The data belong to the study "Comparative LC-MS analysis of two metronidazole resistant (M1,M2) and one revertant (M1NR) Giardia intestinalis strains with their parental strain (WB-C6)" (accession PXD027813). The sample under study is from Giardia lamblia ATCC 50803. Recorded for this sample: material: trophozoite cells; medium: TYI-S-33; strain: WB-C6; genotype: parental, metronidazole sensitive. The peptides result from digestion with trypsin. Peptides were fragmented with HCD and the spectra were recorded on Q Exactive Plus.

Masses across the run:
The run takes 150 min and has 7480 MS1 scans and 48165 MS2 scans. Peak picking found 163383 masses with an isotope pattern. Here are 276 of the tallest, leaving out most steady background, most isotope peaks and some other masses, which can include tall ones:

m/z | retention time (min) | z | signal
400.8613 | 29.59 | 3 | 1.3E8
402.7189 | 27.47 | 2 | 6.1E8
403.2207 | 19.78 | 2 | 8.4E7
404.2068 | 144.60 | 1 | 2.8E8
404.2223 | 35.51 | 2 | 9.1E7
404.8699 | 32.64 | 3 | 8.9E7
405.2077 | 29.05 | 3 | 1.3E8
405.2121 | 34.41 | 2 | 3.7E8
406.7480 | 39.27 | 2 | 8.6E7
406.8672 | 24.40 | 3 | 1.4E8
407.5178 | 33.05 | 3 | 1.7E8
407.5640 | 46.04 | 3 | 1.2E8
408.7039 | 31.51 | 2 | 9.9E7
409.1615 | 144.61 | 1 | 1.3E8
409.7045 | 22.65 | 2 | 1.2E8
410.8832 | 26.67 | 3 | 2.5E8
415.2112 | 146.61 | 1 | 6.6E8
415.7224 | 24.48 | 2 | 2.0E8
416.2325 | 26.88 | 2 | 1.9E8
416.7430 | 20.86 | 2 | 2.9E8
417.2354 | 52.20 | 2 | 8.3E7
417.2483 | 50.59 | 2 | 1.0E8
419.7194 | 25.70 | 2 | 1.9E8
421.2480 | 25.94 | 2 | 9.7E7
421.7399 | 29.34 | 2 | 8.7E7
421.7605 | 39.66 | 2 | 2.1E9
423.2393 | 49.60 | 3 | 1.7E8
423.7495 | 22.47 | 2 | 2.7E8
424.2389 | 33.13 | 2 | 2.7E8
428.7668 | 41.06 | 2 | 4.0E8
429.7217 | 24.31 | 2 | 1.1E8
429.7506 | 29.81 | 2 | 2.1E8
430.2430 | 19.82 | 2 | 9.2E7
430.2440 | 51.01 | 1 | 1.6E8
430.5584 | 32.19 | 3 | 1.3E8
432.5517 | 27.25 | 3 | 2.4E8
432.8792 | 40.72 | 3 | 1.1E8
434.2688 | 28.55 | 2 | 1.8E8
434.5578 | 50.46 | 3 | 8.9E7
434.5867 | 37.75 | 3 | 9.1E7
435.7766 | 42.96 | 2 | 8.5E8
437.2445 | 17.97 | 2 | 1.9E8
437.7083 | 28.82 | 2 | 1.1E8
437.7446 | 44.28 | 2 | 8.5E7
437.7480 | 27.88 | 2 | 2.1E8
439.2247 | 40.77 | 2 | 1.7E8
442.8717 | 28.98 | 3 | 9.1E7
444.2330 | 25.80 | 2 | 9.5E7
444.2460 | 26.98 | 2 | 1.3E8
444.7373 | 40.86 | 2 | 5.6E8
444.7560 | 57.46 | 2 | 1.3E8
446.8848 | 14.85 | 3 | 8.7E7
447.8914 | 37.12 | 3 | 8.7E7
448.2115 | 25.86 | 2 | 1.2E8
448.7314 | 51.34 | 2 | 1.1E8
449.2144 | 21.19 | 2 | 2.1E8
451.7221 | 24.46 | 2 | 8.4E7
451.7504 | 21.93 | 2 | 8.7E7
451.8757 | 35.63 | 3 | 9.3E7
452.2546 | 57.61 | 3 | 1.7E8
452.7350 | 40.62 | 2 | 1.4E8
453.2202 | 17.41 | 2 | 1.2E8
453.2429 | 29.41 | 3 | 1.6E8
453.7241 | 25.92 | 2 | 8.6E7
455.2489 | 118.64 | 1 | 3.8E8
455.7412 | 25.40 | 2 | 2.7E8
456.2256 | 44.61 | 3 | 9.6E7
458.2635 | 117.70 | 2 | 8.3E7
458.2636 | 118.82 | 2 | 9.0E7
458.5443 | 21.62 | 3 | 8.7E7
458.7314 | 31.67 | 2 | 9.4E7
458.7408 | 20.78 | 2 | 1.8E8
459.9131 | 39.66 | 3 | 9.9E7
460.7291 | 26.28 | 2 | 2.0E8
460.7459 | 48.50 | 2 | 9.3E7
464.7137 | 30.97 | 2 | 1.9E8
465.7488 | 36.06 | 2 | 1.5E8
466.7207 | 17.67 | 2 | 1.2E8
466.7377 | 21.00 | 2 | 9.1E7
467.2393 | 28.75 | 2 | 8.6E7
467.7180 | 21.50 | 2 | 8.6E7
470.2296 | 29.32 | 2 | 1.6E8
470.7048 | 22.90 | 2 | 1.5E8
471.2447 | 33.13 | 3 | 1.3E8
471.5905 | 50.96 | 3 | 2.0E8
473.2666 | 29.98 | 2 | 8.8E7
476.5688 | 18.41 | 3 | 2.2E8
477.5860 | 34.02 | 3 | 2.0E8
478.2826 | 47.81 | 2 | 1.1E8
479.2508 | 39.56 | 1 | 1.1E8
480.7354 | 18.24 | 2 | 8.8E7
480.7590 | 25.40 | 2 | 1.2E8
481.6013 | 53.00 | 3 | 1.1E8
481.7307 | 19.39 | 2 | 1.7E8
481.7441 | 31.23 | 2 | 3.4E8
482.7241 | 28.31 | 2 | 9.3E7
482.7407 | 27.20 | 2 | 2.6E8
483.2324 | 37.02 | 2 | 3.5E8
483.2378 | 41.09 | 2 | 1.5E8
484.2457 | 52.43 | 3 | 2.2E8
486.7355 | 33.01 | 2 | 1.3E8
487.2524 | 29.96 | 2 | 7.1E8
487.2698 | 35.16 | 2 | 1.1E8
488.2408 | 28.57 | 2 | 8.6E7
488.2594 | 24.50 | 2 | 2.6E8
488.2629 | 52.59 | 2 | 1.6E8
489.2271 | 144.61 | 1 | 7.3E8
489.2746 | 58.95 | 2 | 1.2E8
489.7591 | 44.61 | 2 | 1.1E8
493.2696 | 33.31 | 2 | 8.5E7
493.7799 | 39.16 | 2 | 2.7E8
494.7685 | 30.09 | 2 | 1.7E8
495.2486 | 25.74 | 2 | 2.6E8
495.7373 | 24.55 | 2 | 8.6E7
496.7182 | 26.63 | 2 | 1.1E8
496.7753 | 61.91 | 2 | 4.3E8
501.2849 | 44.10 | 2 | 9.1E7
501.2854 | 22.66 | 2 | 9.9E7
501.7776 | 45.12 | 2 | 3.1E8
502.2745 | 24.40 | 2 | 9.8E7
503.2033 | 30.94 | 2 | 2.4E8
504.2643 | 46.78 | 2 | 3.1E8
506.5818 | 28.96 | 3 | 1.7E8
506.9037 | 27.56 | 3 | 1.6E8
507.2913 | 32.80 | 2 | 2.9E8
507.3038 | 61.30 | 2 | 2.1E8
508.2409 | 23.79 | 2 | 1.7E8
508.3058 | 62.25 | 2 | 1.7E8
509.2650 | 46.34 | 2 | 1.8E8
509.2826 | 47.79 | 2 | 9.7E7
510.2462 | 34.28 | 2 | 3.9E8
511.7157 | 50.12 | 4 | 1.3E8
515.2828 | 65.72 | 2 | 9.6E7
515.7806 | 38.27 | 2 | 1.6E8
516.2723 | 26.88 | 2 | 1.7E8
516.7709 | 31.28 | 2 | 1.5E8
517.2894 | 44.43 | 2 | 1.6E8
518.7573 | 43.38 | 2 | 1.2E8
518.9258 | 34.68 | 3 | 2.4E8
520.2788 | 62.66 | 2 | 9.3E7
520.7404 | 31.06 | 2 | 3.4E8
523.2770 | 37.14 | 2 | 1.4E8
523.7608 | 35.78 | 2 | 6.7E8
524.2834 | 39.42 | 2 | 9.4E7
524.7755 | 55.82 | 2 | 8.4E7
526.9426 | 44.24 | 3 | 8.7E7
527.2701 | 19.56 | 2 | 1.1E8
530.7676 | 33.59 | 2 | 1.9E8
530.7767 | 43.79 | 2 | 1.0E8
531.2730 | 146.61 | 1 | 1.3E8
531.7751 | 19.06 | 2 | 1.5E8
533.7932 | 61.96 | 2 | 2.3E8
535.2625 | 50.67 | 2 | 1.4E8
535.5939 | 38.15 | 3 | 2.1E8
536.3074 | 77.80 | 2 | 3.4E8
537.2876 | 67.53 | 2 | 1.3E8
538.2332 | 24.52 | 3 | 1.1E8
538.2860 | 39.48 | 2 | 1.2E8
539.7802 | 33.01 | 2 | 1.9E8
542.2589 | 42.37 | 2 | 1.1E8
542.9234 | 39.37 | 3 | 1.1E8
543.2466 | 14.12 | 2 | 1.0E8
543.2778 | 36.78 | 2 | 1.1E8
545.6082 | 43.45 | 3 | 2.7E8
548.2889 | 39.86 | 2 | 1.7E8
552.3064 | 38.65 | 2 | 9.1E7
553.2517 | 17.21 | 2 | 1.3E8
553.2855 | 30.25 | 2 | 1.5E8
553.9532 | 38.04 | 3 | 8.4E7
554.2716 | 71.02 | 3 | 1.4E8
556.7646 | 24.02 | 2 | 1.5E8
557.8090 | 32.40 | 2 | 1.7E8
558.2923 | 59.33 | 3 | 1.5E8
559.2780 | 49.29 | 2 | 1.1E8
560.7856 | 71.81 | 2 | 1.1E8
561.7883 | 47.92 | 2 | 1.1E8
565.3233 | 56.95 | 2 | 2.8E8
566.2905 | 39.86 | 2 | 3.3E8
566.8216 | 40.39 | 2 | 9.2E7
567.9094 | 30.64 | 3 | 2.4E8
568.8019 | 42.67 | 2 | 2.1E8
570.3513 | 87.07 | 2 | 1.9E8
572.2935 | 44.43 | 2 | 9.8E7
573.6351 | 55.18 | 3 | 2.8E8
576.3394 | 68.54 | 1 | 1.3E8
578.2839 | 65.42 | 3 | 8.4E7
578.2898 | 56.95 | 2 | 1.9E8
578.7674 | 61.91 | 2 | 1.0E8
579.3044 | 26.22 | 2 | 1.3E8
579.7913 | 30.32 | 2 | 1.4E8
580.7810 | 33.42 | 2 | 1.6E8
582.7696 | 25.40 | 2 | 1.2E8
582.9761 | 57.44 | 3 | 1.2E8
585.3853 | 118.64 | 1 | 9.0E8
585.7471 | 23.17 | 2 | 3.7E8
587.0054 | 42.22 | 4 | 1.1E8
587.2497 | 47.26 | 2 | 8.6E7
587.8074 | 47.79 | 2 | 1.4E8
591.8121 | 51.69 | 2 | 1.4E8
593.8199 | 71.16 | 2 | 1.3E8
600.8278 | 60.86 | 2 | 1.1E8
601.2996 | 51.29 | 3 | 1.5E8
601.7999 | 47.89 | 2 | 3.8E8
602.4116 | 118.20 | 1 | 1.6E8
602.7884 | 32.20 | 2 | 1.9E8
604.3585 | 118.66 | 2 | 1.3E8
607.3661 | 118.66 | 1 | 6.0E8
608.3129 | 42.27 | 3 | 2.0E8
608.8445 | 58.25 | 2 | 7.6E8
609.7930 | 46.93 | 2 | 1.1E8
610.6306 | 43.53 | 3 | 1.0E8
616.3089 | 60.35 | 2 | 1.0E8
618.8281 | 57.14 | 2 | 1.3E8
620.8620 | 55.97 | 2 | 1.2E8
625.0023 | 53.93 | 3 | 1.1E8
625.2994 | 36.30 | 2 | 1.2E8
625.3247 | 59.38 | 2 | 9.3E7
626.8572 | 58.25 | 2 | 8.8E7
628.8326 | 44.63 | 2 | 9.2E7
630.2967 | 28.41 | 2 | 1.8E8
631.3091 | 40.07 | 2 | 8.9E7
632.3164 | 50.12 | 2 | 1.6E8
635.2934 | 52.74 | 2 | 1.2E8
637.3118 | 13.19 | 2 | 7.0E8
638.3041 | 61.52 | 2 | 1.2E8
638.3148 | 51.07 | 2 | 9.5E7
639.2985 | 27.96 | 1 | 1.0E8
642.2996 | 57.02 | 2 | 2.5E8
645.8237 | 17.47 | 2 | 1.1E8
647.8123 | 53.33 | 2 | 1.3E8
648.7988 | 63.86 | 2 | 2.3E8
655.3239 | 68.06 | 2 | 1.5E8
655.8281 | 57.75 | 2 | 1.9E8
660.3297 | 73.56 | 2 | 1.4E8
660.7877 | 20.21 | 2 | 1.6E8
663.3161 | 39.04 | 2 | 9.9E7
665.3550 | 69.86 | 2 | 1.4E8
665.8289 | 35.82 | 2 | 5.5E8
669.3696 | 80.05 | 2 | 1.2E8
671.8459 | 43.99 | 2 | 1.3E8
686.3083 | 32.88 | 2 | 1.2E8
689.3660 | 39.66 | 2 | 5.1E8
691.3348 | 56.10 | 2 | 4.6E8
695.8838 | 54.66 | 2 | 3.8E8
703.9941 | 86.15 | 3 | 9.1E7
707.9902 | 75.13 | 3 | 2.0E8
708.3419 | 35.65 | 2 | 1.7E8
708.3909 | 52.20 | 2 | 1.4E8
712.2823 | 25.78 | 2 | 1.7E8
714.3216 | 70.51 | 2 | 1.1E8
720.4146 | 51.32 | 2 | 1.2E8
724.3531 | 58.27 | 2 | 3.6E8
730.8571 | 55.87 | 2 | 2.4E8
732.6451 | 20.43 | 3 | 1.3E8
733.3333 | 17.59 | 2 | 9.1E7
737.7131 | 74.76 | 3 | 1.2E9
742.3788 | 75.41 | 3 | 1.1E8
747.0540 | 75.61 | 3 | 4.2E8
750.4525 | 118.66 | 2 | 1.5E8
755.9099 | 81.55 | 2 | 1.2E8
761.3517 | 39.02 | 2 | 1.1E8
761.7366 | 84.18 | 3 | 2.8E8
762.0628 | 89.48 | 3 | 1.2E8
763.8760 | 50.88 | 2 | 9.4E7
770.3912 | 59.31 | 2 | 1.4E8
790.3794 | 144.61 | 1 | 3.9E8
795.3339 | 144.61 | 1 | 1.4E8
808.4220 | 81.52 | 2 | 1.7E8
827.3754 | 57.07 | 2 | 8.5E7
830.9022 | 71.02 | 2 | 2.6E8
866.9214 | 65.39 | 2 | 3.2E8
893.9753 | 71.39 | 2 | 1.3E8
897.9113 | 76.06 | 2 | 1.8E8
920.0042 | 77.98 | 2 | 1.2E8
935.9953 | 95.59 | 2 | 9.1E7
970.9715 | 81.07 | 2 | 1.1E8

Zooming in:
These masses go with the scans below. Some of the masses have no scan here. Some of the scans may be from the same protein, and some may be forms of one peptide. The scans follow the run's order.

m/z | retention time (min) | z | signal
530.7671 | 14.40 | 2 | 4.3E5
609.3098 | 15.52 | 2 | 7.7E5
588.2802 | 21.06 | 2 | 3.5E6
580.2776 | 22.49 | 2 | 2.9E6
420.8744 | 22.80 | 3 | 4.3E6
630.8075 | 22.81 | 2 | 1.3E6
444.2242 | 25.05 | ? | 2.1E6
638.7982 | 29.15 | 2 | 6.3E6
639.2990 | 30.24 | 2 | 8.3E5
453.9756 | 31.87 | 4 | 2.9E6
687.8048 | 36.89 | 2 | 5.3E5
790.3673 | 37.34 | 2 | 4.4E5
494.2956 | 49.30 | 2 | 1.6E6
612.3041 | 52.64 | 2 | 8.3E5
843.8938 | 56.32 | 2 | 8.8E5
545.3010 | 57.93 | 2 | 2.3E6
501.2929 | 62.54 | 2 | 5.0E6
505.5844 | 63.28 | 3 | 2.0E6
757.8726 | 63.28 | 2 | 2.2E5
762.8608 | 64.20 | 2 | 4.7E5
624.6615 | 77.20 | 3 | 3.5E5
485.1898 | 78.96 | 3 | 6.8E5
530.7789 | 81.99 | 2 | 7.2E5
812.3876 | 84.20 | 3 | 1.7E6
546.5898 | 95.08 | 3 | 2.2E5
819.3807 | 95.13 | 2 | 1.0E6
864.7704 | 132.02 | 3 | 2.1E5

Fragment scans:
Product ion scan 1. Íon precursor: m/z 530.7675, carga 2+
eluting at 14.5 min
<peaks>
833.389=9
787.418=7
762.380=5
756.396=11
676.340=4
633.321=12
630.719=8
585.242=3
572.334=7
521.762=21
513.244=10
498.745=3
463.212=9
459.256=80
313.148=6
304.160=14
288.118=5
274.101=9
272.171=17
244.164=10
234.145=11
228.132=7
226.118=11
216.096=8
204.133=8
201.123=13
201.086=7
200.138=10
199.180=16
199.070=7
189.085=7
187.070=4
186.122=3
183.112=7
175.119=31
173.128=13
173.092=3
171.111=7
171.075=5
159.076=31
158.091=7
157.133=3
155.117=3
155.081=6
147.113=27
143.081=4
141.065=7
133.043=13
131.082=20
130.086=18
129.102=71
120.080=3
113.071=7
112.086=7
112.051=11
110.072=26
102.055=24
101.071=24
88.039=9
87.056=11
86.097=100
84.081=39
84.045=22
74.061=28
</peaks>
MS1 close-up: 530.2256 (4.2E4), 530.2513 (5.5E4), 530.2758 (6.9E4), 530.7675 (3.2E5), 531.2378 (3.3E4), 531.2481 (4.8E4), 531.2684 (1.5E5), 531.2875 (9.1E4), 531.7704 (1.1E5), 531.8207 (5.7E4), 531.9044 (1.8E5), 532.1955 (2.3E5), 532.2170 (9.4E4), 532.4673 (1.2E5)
Candidate sequences:
1. TGDNTIPQSK: 99%
Ion assignments: a1 74.061, imm(Q-17) 84.045, imm(K-17) 84.081, imm(L/I) 86.097, imm(N) 87.056, imm(D) 88.039, imm(Q) 101.071, y1-18 129.102, y1-17 130.086, a2 131.082, b2-18 141.065, y1 147.113, b2 159.076, y2 234.145, b3 274.101, int. PQS 313.148, y4 459.256, precursor-18^2 521.762

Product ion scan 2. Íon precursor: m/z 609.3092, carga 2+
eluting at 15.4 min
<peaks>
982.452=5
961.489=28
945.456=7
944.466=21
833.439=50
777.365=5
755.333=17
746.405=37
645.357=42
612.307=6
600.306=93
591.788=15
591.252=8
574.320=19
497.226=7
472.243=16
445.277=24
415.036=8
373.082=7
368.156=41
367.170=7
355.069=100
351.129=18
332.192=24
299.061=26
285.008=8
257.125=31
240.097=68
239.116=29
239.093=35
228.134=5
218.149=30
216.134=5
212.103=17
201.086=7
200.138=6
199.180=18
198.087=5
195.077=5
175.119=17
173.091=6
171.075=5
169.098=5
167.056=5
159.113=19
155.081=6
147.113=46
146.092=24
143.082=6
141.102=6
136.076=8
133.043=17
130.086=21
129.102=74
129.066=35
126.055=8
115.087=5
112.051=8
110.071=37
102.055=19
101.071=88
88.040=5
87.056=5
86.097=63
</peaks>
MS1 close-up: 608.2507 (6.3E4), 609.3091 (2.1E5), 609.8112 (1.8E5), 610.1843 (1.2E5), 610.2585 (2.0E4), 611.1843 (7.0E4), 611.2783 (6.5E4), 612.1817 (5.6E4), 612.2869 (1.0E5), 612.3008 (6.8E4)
Candidate sequences:
1. QQQSTAELNAK: 80%
2. QQQSTAEINAK: 15%
Leucine and isoleucine cannot be told apart here.
Ion assignments (best match): imm(L/I) 86.097, imm(N) 87.056, a1 101.071, imm(E) 102.055, y1-18 129.102, y1-17 130.086, y1 147.113, int. TA-18 155.081, int. TA 173.091, y2-18 200.138, int. AE 201.086, y2 218.149, int. LN 228.134, b2-18 239.116, b2-17 240.097, b2 257.125, y3 332.192, b3-18 367.170, b3-17 368.156, y4 445.277, y9-18^2 472.243, y5 574.320, precursor-18^2 600.306, y6 645.357, y7 746.405, b7-18 755.333, y8 833.439, y9-17 944.466, y9 961.489, b9-18 982.452

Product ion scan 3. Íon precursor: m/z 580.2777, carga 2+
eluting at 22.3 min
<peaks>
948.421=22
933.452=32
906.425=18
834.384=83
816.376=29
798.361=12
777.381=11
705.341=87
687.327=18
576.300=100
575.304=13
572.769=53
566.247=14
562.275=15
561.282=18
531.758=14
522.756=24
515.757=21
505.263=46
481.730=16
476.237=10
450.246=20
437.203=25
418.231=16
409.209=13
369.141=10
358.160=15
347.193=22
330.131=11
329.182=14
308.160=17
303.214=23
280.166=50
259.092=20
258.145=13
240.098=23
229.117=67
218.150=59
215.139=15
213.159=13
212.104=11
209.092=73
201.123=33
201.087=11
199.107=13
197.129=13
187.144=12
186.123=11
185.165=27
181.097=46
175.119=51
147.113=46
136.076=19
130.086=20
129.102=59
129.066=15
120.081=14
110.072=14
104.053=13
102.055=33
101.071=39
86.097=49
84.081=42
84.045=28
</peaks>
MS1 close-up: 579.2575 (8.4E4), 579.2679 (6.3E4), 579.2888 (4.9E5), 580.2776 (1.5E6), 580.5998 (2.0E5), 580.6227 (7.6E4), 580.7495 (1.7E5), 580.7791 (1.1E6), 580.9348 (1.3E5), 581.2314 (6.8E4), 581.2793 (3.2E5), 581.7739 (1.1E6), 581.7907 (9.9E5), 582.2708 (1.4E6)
Candidate sequences:
1. EPVEEASAEAK: 99%
Ion assignments: imm(E-18) 84.045, imm(K-17) 84.081, a1 102.055, y1-18 129.102, y1-17 130.086, y1 147.113, int. PV 197.129, a2 199.107, int. EA 201.087, y2-17 201.123, b2-18 209.092, y2 218.150, int. VE 229.117, int. EE 259.092, b3-18 308.160, y3-18 329.182, int. EEA 330.131, y3 347.193, int. VEE 358.160, y4 418.231, b4-18 437.203, y5 505.263, y10^2 515.757, b5-18 566.247, y6 576.300, y7-18 687.327, y7 705.341, y8-18 816.376, y8 834.384, y9 933.452

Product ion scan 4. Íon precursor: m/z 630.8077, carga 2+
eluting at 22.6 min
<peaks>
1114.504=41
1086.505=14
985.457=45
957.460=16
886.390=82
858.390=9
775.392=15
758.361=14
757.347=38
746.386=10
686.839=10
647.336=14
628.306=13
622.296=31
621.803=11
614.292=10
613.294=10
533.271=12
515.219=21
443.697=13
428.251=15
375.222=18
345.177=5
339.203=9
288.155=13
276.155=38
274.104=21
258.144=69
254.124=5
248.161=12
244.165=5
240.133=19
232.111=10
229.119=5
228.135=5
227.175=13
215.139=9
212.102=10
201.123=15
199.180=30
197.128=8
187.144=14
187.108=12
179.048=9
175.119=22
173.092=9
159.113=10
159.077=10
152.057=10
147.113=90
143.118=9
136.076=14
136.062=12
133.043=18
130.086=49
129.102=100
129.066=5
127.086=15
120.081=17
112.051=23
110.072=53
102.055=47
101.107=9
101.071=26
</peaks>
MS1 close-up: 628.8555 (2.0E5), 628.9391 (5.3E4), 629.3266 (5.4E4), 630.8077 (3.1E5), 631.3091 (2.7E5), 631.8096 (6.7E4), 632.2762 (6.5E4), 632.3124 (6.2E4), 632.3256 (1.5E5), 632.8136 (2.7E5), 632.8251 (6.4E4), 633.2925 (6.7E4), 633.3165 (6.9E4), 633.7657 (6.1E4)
Candidate sequences:
1. NREDIEEVEK: 99%
Ion assignments: imm(K) 101.107, imm(E) 102.055, y1-18 129.102, y1-17 130.086, y1 147.113, int. DI-28 201.123, int. DI 229.119, b2-17 254.124, y2-18 258.144, y2 276.155, y3 375.222, b7^2 443.697, b4 515.219, precursor-18^2 621.803, precursor-17^2 622.296, b5 628.306, y6 746.386, b6 757.347, a7 858.390, b7 886.390, a8 957.460, b8 985.457, a9 1086.505, b9 1114.504

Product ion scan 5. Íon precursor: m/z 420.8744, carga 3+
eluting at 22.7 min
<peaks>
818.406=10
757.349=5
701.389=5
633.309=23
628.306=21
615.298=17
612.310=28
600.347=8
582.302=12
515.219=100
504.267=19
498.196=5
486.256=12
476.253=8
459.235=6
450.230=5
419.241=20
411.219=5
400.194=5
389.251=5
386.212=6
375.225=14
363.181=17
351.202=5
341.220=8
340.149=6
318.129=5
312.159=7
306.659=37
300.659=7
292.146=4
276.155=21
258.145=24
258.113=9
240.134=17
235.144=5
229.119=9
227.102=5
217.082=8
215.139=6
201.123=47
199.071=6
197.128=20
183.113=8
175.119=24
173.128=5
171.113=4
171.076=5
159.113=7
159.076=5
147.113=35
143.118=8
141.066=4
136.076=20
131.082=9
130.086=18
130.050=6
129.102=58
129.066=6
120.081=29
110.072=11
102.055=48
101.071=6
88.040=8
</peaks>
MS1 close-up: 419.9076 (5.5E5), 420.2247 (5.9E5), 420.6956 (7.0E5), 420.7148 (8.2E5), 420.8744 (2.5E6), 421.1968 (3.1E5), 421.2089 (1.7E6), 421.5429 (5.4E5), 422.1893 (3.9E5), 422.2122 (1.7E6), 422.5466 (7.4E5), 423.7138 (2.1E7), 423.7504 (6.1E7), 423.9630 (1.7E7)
Same neutral mass as scan 4, in a different charge state and at about the same time. The peaks in common include scan 4's b4, b5, b6, y1, y2 and y3.
Candidate sequences:
1. NREDIEEVEK: 99%
Ion assignments: imm(D) 88.040, imm(E) 102.055, y1-18 129.102, y1-17 130.086, y1 147.113, b4^2 258.113, y2-18 258.145, y2 276.155, y3 375.225, b3 400.194, y4-18 486.256, b4-17 498.196, y4 504.267, b4 515.219, y5-18 615.298, b5 628.306, y5 633.309, b6 757.349

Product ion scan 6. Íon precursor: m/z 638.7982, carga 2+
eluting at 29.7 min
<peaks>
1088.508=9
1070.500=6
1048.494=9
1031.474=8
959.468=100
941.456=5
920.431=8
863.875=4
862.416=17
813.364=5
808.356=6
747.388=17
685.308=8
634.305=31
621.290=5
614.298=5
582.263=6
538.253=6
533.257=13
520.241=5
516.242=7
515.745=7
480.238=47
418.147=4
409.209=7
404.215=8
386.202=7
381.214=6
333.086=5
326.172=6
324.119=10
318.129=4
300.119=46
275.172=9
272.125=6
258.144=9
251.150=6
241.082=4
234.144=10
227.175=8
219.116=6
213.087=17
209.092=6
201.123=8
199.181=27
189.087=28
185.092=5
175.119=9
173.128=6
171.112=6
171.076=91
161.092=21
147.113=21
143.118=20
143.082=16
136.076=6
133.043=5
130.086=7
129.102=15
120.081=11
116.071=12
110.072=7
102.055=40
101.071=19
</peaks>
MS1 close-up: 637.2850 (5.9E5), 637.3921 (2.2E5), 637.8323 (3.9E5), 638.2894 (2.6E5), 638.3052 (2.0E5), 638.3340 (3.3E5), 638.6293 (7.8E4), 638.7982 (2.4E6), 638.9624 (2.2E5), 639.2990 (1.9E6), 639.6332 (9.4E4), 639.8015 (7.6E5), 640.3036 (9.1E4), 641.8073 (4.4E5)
Candidate sequences:
1. STEPDLTEEQK: 99%
Ion assignments: imm(Q) 101.071, imm(E) 102.055, y1-18 129.102, y1-17 130.086, y1 147.113, a2 161.092, b2-18 171.076, int. PD-28 185.092, b2 189.087, int. PD 213.087, y2-17 258.144, y2 275.172, b3-18 300.119, b3 318.129, int. PDL 326.172, y3-18 386.202, y3 404.215, y8^2 480.238, y4 533.257, y5 634.305, int. PDLTEE 685.308, y6 747.388, y7 862.416, y8-18 941.456, y8 959.468, y9-18 1070.500, y9 1088.508

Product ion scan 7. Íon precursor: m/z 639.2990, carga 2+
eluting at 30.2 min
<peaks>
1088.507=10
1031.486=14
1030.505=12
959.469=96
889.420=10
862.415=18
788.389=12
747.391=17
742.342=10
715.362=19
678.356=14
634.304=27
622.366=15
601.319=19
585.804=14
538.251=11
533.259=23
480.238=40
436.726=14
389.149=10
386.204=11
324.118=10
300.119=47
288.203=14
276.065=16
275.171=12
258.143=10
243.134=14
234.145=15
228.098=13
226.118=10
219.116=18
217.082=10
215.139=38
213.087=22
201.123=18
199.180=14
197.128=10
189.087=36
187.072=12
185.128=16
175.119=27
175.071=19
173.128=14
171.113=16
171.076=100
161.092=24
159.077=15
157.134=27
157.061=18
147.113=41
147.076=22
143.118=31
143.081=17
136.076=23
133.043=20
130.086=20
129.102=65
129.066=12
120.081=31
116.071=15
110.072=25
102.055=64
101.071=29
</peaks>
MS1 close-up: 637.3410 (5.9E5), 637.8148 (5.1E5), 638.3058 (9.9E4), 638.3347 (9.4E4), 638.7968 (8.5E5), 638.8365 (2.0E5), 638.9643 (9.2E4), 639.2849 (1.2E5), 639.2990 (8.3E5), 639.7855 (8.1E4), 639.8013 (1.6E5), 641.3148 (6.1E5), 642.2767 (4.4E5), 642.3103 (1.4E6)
Candidate sequences:
1. STEPDLTEEQK selected as M+1: 99%
Ion assignments: imm(Q) 101.071, imm(E) 102.055, y1-18 129.102, y1-17 130.086, y1 147.113, a2 161.092, b2-18 171.076, b2 189.087, y2-17 258.143, y2 275.171, b3-18 300.119, y3-18 386.204, y8^2 480.238, y4 533.259, y5 634.304, y6 747.391, y7 862.415, y8 959.469, y9 1088.507

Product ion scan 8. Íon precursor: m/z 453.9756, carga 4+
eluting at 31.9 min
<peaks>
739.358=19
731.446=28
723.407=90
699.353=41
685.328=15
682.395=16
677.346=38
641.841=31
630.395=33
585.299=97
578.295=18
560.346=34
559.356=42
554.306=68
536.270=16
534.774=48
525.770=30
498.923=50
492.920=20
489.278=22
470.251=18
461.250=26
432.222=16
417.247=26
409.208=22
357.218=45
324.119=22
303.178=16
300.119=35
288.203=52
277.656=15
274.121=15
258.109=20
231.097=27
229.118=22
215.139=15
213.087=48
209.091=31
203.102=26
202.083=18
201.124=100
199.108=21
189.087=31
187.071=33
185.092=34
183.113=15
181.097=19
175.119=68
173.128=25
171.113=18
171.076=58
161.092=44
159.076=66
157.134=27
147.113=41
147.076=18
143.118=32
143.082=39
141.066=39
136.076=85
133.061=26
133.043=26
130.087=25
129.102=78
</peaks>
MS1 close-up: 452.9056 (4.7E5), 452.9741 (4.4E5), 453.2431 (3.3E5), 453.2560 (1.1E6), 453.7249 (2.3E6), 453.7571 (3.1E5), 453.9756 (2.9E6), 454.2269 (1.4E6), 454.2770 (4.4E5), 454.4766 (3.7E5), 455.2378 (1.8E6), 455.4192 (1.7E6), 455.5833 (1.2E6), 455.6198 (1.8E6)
Candidate sequences:
1. STEPDLTEEQKHEIR selected as M+1: 99%
Ion assignments: a2 161.092, b2-18 171.076, y1 175.119, b2 189.087, y4^2 277.656, y2 288.203, b3-18 300.119, y3 417.247, y7-18^2 461.250, y7^2 470.251, y12^3 498.923, y8-18^2 525.770, y8^2 534.774, y4 554.306, y9^2 585.299, y10^2 641.841, y5 682.395, y11^2 699.353

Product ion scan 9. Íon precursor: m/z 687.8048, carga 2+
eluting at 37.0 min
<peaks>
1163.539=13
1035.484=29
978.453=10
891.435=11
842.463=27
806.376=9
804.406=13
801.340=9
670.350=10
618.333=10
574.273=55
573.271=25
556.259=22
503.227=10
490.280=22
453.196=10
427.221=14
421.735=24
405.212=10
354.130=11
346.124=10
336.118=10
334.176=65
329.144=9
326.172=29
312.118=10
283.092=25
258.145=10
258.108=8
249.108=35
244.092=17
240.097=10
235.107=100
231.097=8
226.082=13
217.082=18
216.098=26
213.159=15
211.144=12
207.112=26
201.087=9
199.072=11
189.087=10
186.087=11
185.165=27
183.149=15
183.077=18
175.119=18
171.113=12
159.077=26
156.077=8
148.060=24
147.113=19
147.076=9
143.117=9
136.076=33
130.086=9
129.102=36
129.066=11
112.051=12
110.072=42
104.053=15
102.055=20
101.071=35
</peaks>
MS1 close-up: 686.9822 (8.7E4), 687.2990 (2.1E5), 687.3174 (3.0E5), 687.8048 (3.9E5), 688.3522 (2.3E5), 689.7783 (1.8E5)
Candidate sequences:
1. EAEQSAGQPLDTE: 90%
Ion assignments: imm(Q) 101.071, a1 102.055, y1 148.060, b2-18 183.077, b2 201.087, y2-18 231.097, y2 249.108, b3-18 312.118, y3-18 346.124, y5-18 556.259, y5 574.273, b8 801.340

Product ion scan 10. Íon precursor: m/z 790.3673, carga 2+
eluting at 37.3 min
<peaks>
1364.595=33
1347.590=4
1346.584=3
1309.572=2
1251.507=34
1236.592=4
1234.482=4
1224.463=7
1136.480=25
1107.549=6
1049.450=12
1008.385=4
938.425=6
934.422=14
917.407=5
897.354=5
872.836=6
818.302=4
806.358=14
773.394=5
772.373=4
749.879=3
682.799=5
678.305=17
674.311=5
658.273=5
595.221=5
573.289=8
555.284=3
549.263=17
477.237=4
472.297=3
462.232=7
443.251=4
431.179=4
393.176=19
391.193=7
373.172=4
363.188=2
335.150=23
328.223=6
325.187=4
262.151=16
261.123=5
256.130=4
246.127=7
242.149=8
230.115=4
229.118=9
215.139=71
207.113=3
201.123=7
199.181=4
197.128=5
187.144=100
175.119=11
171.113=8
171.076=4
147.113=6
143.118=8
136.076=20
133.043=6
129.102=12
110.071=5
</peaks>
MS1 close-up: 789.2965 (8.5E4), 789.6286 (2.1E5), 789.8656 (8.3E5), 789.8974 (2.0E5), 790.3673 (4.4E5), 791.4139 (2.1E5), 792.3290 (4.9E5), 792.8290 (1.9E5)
Candidate sequences:
1. TILDSDQQESAESR selected as M+1: 99%
Ion assignments: y1 175.119, a2 187.144, b2-18 197.128, int. LD-28 201.123, b2 215.139, int. LD 229.118, y2 262.151, b3 328.223, y3 391.193, int. LDSD 431.179, b4 443.251, y4 462.232, y5 549.263, y6 678.305, y12^2 682.799, y7 806.358, y8 934.422, y9 1049.450, y10 1136.480, y11-17 1234.482, y11 1251.507, y12-18 1346.584, y12-18 isotope 1347.590, y12 1364.595

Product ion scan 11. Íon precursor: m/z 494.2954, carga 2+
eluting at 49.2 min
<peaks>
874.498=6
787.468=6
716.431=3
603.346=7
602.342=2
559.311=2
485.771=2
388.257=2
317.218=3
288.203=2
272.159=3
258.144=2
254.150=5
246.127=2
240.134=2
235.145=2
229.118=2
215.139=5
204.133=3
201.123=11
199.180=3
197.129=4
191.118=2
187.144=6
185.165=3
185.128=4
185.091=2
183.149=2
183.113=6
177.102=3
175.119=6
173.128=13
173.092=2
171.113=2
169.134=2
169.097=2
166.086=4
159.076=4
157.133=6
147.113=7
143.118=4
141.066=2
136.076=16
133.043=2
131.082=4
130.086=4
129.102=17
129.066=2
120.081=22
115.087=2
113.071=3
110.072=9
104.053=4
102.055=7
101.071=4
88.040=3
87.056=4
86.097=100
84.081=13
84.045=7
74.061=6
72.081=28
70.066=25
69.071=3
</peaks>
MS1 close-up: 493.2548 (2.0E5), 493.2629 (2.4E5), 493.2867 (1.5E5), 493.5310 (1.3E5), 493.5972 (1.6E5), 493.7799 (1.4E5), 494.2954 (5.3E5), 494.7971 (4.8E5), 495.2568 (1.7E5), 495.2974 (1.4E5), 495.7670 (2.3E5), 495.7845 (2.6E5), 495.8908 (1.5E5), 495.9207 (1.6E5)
Candidate sequences:
1. ISALSQALGK: 99%
Ion assignments: imm(Q-17) 84.045, imm(K-17) 84.081, imm(L/I) 86.097, imm(Q) 101.071, y1-18 129.102, y1-17 130.086, int. SA-28 131.082, int. SA-18 141.066, int. LG-28 143.118, y1 147.113, int. AL-28 157.133, int. SA 159.076, int. LG 171.113, a2 173.128, b2-18 183.113, int. AL 185.128, b2 201.123, y2 204.133, b3-18 254.150, b3 272.159, y3 317.218, y4 388.257, y6 603.346, y7 716.431, y8 787.468, y9 874.498

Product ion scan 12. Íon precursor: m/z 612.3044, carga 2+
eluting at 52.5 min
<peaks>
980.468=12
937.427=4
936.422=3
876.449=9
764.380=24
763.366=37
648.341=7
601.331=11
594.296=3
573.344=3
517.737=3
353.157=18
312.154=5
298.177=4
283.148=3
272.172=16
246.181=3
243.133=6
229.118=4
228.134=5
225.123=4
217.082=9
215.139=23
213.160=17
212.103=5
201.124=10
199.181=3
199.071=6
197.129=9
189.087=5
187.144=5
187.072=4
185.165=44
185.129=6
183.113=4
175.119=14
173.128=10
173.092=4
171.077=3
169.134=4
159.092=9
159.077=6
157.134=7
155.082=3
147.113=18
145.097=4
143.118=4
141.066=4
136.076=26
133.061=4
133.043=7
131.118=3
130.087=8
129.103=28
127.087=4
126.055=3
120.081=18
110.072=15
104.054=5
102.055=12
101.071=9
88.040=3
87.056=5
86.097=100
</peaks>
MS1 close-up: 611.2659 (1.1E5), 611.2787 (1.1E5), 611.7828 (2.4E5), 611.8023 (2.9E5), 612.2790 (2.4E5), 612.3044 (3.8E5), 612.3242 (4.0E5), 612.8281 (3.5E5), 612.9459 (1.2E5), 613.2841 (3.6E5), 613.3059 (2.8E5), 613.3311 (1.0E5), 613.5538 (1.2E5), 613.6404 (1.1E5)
Candidate sequences:
1. ELSEYSIEPR selected as M+1: 55%
Ion assignments: imm(L/I) 86.097, a1 102.055, imm(Y) 136.076, y1 175.119, a2 215.139, b2-18 225.123, b2 243.133, y2 272.172, b3-18 312.154, y5 601.331, y8 980.468

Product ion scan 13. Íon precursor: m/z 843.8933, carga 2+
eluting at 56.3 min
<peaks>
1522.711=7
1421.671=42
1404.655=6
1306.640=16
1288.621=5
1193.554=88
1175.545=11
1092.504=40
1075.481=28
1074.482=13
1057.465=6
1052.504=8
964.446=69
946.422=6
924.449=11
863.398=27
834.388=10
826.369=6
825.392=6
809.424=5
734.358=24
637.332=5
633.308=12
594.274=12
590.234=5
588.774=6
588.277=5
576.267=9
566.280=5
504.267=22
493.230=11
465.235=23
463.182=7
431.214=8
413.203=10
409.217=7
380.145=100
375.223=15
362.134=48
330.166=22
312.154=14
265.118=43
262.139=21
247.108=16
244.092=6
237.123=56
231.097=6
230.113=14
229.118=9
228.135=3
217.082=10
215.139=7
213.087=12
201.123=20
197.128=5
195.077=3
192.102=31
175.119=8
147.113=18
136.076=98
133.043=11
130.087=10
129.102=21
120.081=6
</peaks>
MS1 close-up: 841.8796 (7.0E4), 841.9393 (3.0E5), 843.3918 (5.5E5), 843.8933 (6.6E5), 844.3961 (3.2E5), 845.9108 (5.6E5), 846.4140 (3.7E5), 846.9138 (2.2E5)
Candidate sequences:
1. YTDLTQTETEELDK selected as M+1: 99%
Ion assignments: y1-18 129.102, y1-17 130.087, imm(Y) 136.076, y1 147.113, int. LT-18 197.128, int. DL-28 201.123, int. TE-18 213.087, int. LT 215.139, int. TD 217.082, int. DL 229.118, int. TQ 230.113, int. TE 231.097, a2 237.123, b2-18 247.108, y2 262.139, b2 265.118, int. TDL-18 312.154, int. TDL 330.166, b3-18 362.134, y3 375.223, b3 380.145, int. TDLT 431.214, a4 465.235, b4 493.230, y4 504.267, a5 566.280, b5-18 576.267, y10-18^2 588.277, y10-18^2 isotope 588.774, b5 594.274, y5 633.308, y6 734.358, precursor-18^2 834.388, y7 863.398, y8 964.446, y9-17 1075.481, y9 1092.504, y10-18 1175.545, y10 1193.554, y11-18 1288.621, y11 1306.640, y12 1421.671, y13 1522.711

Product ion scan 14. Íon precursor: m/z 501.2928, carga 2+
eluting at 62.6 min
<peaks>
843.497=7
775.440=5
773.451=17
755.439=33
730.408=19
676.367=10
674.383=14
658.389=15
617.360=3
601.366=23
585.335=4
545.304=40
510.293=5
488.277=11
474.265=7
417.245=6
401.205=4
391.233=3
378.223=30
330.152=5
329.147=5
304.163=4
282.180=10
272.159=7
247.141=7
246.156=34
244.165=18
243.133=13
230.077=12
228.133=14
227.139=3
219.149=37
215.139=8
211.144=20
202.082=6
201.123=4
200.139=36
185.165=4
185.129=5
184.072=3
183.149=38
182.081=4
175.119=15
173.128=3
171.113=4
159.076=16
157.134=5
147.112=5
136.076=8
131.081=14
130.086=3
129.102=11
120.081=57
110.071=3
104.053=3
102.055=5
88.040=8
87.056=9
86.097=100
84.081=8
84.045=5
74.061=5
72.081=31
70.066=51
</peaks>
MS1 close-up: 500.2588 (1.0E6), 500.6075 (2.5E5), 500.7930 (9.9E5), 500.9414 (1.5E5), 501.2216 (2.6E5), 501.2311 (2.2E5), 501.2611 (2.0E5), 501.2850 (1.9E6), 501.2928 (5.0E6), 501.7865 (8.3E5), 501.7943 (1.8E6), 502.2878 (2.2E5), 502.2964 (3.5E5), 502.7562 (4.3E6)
Candidate sequences:
1. FVPLAIDAR: 85%
2. GVFIIAPER: 10%
More than one sequence is compatible with the scan.
Ion assignments (best match): imm(P) 70.066, imm(V) 72.081, imm(L/I) 86.097, imm(D) 88.040, imm(F) 120.081, int. LA-28 157.134, y1 175.119, int. PL-28 183.149, int. LA 185.129, int. PL 211.144, a2 219.149, y2 246.156, b2 247.141, int. PLA 282.180, y7^2 378.223, y4 474.265, int. PLAID 510.293, y5 545.304, y6 658.389, y7 755.439

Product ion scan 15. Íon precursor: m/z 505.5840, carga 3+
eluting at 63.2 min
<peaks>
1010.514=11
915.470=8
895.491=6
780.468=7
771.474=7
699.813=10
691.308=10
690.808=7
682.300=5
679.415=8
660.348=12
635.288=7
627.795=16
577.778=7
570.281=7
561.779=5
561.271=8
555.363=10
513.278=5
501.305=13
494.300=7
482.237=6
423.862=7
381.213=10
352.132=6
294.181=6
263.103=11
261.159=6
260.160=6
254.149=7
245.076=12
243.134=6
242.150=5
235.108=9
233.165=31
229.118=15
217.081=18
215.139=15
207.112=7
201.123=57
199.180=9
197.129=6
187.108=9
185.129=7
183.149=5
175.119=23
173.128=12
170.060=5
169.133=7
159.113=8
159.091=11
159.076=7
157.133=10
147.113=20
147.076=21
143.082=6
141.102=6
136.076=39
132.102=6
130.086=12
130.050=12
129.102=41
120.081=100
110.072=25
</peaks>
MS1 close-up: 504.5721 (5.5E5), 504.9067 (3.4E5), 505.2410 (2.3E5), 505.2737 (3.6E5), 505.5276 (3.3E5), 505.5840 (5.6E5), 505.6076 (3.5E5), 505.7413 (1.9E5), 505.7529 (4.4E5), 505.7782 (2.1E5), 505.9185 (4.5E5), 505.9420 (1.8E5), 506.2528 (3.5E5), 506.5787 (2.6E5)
Candidate sequences:
1. LFDEDDTGKISFK: 99%
Ion assignments: imm(F) 120.081, y1-18 129.102, y1-17 130.086, y1 147.113, a2 233.165, b2 261.159, y2 294.181, y3 381.213, y4 494.300, y10-18^2 561.271, y10^2 570.281, y11^2 627.795, y6 679.415, y7 780.468, y8 895.491, y9 1010.514

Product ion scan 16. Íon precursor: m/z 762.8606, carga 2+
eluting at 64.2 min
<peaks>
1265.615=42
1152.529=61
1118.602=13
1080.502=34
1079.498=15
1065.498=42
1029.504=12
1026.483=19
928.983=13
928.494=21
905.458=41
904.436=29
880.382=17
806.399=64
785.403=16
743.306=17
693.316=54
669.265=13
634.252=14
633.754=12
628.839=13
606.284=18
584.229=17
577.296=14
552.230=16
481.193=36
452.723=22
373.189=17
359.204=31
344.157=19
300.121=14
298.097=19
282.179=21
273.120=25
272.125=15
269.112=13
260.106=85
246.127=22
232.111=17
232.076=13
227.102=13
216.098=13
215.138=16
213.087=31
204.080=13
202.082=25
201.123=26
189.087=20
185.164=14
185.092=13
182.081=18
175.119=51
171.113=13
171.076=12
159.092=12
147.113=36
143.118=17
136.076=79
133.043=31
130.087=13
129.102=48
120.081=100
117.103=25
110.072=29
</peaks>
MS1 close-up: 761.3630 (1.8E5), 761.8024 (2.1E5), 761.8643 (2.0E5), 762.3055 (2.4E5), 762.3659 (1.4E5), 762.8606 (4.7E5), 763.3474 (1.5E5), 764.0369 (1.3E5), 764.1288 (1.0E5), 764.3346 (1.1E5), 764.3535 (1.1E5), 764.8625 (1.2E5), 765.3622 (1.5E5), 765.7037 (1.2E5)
Candidate sequences:
1. VC[+57.0215]LSC[+57.0215]VLSSTQDR: 99%
Ion assignments: imm(C(cam)) 133.043, y1 175.119, a2 232.111, b2 260.106, y2-17 273.120, b3 373.189, y5 606.284, y6 693.316, y7 806.399, y9 1065.498, y10 1152.529, y11 1265.615

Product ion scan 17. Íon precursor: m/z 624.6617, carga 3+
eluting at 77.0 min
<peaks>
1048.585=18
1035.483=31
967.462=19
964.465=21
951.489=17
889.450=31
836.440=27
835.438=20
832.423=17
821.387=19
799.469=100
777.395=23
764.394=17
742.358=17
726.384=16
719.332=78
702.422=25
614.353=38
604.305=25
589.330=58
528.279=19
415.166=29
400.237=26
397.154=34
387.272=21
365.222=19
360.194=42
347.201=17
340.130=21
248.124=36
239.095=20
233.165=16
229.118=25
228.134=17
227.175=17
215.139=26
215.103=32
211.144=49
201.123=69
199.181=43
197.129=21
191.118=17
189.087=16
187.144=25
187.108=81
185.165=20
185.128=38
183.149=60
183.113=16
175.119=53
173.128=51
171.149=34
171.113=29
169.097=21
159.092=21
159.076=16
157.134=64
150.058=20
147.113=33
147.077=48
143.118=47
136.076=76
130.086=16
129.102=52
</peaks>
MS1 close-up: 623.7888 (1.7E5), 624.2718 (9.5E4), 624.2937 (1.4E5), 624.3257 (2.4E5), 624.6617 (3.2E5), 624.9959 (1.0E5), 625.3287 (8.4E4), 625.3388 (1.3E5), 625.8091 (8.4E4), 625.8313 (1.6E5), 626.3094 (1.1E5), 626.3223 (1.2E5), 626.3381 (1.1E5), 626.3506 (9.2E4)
Candidate sequences:
1. DVLNHYTQTPLSDIVR selected as M+1: 90%
Ion assignments: imm(Y) 136.076, y1 175.119, a2 187.108, b2 215.103, y3 387.272, y7^2 400.237, y5 589.330, y6 702.422, b6 742.358, y7 799.469

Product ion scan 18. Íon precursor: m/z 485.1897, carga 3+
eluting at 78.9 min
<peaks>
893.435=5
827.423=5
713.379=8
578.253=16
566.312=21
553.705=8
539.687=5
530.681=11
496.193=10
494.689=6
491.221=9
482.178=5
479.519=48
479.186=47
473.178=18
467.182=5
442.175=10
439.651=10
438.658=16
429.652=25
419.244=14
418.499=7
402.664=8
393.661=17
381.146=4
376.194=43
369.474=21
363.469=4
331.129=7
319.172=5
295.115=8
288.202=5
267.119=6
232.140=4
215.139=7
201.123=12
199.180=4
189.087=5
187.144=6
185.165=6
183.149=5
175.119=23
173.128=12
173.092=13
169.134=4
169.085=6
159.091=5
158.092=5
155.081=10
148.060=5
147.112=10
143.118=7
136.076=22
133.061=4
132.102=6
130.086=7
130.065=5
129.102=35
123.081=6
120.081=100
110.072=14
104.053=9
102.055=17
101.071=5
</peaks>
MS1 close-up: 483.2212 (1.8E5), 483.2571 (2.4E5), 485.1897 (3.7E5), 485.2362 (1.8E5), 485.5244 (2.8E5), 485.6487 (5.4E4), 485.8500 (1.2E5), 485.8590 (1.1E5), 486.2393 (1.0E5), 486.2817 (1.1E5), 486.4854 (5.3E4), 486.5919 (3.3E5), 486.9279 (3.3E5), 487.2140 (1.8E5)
Candidate sequences:
1. EAFDLFDSDGSGR with a calcium ion in place of two protons (+37.947 Da); the site is not settled: 90%
Ion assignments: a1 102.055, imm(F) 120.081, y1-17 158.092, a2 173.092, y1 175.119, y2 232.140, y3 319.172, y10^3 369.474, y4 376.194, y11^3 418.499, y8^2 439.651, y12^3 442.175, precursor-18^3 479.186, precursor-17^3 479.519, y5 491.221, y9^2 496.193, y10^2 553.705, y6 578.253

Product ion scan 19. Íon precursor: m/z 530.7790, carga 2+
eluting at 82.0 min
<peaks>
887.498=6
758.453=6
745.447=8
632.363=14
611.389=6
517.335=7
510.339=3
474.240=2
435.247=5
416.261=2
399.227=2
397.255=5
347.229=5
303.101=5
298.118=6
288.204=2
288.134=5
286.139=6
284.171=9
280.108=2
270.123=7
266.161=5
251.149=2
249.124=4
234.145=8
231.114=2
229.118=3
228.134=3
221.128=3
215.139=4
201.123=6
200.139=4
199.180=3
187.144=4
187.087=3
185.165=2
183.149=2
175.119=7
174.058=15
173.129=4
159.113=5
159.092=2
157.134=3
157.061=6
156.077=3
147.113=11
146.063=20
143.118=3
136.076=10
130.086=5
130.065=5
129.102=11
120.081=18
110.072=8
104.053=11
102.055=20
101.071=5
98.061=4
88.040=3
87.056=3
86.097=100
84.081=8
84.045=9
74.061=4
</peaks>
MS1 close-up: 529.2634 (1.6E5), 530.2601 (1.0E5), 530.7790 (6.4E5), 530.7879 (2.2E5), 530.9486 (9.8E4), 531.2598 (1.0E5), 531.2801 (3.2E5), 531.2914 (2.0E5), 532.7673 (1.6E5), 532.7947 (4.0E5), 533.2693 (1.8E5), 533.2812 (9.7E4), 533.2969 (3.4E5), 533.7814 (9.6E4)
Candidate sequences:
1. [+42.0106]-MEFTLLHK: 99%
Ion assignments: imm(T) 74.061, imm(E-18) 84.045, imm(K-17) 84.081, imm(L/I) 86.097, imm(E) 102.055, imm(M) 104.053, imm(H) 110.072, imm(F) 120.081, y1-18 129.102, y1-17 130.086, a1 146.063, y1 147.113, b1 174.058, int. TL-28 187.144, int. TL 215.139, int. FT-28 221.128, int. FT-18 231.114, int. FT 249.124, int. LH 251.149, y2-18 266.161, y2 284.171, b2 303.101, y3 397.255, y7-18^2 435.247, y4 510.339, y5 611.389, y6 758.453, y7 887.498

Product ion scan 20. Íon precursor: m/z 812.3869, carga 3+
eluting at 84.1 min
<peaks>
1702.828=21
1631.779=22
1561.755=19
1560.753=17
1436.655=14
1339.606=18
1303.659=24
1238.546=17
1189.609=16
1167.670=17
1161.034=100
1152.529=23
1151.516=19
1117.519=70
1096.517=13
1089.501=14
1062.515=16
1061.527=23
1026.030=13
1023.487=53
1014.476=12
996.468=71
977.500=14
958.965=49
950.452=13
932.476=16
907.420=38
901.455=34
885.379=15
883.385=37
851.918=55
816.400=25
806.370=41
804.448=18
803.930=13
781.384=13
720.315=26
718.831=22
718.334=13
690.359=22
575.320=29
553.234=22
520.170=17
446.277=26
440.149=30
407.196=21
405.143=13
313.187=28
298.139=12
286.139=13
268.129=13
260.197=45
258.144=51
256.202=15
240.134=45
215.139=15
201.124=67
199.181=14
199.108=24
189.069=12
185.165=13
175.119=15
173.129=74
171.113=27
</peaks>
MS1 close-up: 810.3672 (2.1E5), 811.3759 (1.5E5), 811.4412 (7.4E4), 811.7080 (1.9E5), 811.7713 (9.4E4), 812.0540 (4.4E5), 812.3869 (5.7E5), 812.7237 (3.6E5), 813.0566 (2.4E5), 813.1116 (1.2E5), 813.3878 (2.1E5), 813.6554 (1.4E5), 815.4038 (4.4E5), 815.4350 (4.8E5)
Candidate sequences:
1. ISGMEDVAAEQNKEEIDEWLK selected as M+1: 99%
Ion assignments: int. VA 171.113, a2 173.129, int. GM 189.069, b2 201.124, b3-18 240.134, b3 258.144, y2 260.197, int. DVA 286.139, int. SGME 405.143, y3 446.277, y4 575.320, precursor-17^3 806.370, y13^2 816.400, y14^2 851.918, y15^2 901.455, y7 932.476, y16-17^2 950.452, y16^2 958.965, y17-18^2 1014.476, y17^2 1023.487, y19^2 1117.519, y20-17^2 1152.529, y20^2 1161.034, y9 1189.609, y10 1303.659, y12 1560.753, y12 isotope 1561.755, y13 1631.779, y14 1702.828

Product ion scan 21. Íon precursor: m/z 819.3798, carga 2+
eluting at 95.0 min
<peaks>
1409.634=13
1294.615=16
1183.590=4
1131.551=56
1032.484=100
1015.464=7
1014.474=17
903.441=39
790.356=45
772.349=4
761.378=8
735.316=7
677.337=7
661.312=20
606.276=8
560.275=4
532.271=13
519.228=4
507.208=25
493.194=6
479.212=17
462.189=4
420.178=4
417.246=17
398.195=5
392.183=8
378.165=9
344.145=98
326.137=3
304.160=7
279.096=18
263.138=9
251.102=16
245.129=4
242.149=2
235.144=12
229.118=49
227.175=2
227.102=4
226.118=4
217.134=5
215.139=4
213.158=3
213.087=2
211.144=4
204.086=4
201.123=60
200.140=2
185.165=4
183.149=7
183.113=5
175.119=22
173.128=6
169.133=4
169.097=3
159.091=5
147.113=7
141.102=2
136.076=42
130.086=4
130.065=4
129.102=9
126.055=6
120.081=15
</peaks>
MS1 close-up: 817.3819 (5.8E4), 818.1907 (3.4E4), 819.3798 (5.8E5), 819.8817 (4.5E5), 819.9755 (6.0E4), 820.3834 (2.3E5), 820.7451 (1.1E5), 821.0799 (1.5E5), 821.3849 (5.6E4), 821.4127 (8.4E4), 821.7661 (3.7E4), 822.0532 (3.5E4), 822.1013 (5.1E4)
Candidate sequences:
1. DLDYVEIEEDIER: 99%
Ion assignments: imm(Y) 136.076, y1 175.119, a2 201.123, b2 229.118, int. YV-28 235.144, int. DY-28 251.102, int. YV 263.138, int. DY 279.096, y2 304.160, b3-18 326.137, b3 344.145, int. DYV 378.165, int. LDY 392.183, y3 417.246, a4 479.212, b4 507.208, y4 532.271, b5 606.276, y5 661.312, b6 735.316, y6-18 772.349, y6 790.356, y7 903.441, y8-18 1014.474, y8-17 1015.464, y8 1032.484, y9 1131.551, y10 1294.615, y11 1409.634

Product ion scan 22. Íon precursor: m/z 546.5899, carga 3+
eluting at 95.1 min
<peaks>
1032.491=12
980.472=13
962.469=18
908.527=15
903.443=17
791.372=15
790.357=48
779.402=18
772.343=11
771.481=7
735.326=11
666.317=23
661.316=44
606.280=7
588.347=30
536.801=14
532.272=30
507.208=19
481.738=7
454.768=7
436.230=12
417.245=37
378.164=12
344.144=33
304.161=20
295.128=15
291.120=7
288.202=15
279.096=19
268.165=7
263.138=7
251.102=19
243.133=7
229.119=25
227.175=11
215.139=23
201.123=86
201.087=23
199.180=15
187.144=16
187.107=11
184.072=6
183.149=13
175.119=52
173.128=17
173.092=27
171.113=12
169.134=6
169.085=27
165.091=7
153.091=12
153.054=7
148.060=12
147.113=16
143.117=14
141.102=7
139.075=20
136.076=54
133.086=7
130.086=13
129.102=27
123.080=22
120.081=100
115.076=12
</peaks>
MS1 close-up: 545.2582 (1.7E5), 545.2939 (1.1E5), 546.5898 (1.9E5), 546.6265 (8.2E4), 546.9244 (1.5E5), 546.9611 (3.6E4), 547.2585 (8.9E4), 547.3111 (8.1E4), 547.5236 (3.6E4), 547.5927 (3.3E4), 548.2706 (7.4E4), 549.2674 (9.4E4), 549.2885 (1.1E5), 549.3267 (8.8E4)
Same neutral mass as scan 21, at another charge and at about the same time. Recurring here: scan 21's y1, y2, y3, y4, y5, y6, y7 and y8.
Candidate sequences:
1. DLDYVEIEEDIER: 99%
Ion assignments: imm(Y) 136.076, y1 175.119, a2 201.123, b2 229.119, y2 304.161, b3 344.144, int. DYV 378.164, y3 417.245, b4 507.208, y4 532.272, b5 606.280, y5 661.316, b6 735.326, y6-18 772.343, y6 790.357, y7 903.443, y8 1032.491

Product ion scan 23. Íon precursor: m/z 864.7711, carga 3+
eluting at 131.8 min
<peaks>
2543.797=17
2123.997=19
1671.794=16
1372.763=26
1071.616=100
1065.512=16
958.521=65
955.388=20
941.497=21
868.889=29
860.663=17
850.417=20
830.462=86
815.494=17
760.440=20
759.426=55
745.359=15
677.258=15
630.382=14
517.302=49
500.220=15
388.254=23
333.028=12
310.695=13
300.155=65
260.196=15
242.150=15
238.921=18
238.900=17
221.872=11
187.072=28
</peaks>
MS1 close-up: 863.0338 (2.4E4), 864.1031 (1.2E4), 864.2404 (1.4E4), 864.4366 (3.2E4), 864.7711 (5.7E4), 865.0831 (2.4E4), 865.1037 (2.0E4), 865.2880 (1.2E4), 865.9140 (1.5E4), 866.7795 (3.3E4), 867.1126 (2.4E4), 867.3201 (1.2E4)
Candidate sequences: no reliable match

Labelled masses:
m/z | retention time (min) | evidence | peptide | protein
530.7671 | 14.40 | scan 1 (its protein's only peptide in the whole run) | TGDNTIPQSK | Uncharacterized protein (D3KG97) (rests on one peptide)
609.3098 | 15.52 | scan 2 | QQQSTAELNAK (I or L uncertain) | Zinc finger domain-containing protein (A8BCP1)
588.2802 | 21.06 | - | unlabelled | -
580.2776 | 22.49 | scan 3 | EPVEEASAEAK | Zinc finger domain-containing protein (A8BCP1)
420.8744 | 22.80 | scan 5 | NREDIEEVEK | Zinc finger domain-containing protein (A8BCP1)
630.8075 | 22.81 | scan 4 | NREDIEEVEK | Zinc finger domain-containing protein (A8BCP1)
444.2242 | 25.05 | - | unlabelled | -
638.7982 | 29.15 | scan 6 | STEPDLTEEQK | Centrin (E2RU85)
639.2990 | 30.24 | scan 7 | STEPDLTEEQK selected as M+1 | Centrin (E2RU85)
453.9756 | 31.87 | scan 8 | STEPDLTEEQKHEIR selected as M+1 | Centrin (E2RU85)
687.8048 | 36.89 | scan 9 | EAEQSAGQPLDTE | Zinc finger domain-containing protein (A8BCP1)
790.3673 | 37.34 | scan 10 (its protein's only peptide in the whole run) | TILDSDQQESAESR selected as M+1 | CFAP65-like ninth Ig-like domain-containing protein (A8BH74) (rests on one peptide)
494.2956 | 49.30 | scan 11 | ISALSQALGK | Zinc finger domain-containing protein (A8BCP1)
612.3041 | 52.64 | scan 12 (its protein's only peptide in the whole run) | ELSEYSIEPR selected as M+1 (uncertain) | CFAP65-like ninth Ig-like domain-containing protein (A8BH74), if the peptide is right (rests on one peptide)
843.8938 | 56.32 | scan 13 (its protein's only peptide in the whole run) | YTDLTQTETEELDK selected as M+1 | CFAP65-like ninth Ig-like domain-containing protein (A8BH74) (rests on one peptide)
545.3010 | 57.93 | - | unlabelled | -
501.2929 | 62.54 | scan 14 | FVPLAIDAR | -
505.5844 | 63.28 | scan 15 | LFDEDDTGKISFK | Centrin (E2RU85)
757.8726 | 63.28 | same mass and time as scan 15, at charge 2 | LFDEDDTGKISFK | Centrin (E2RU85)
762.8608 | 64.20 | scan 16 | VC[+57.0215]LSC[+57.0215]VLSSTQDR | Uncharacterized protein (D3KH93)
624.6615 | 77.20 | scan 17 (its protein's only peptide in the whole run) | DVLNHYTQTPLSDIVR selected as M+1 | CFAP65-like ninth Ig-like domain-containing protein (A8BH74) (rests on one peptide)
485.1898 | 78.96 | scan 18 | EAFDLFDSDGSGR plus a calcium ion in place of two protons (+37.947 Da), site not determined | Centrin (E2RU85)
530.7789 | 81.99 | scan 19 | [+42.0106]-MEFTLLHK | Uncharacterized protein (D3KH93)
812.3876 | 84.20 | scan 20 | ISGMEDVAAEQNKEEIDEWLK selected as M+1 | Zinc finger domain-containing protein (A8BCP1)
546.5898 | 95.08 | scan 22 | DLDYVEIEEDIER | Zinc finger domain-containing protein (A8BCP1)
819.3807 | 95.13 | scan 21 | DLDYVEIEEDIER | Zinc finger domain-containing protein (A8BCP1)
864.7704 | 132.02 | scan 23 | unlabelled | -

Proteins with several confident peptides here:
- Scans 2, 3, 4, 5, 9, 11, 20, 21 and 22: 7 peptides of Zinc finger domain-containing protein (GL50803_0035670, A8BCP1). These scans cover residues 67-77, 143-153, 162-171, 274-286 and 351-394 of its 394 residues.
- Scans 6, 7, 8, 15 and 18: 4 peptides of Centrin (GL50803_006744, E2RU85). These scans cover residues 9-36 and 101-113 of its 161 residues.
- Scans 10, 13 and 17: 3 peptides of CFAP65-like ninth Ig-like domain-containing protein (GL50803_009134, A8BH74). These scans cover residues 1215-1230, 1537-1550 and 2346-2359 of its 2462 residues. Scan 12 may belong here too.
- Scans 16 and 19: 2 peptides of Uncharacterized protein (GL50803_0014877, D3KH93). These scans cover residues 1-8 and 19-31 of its 497 residues.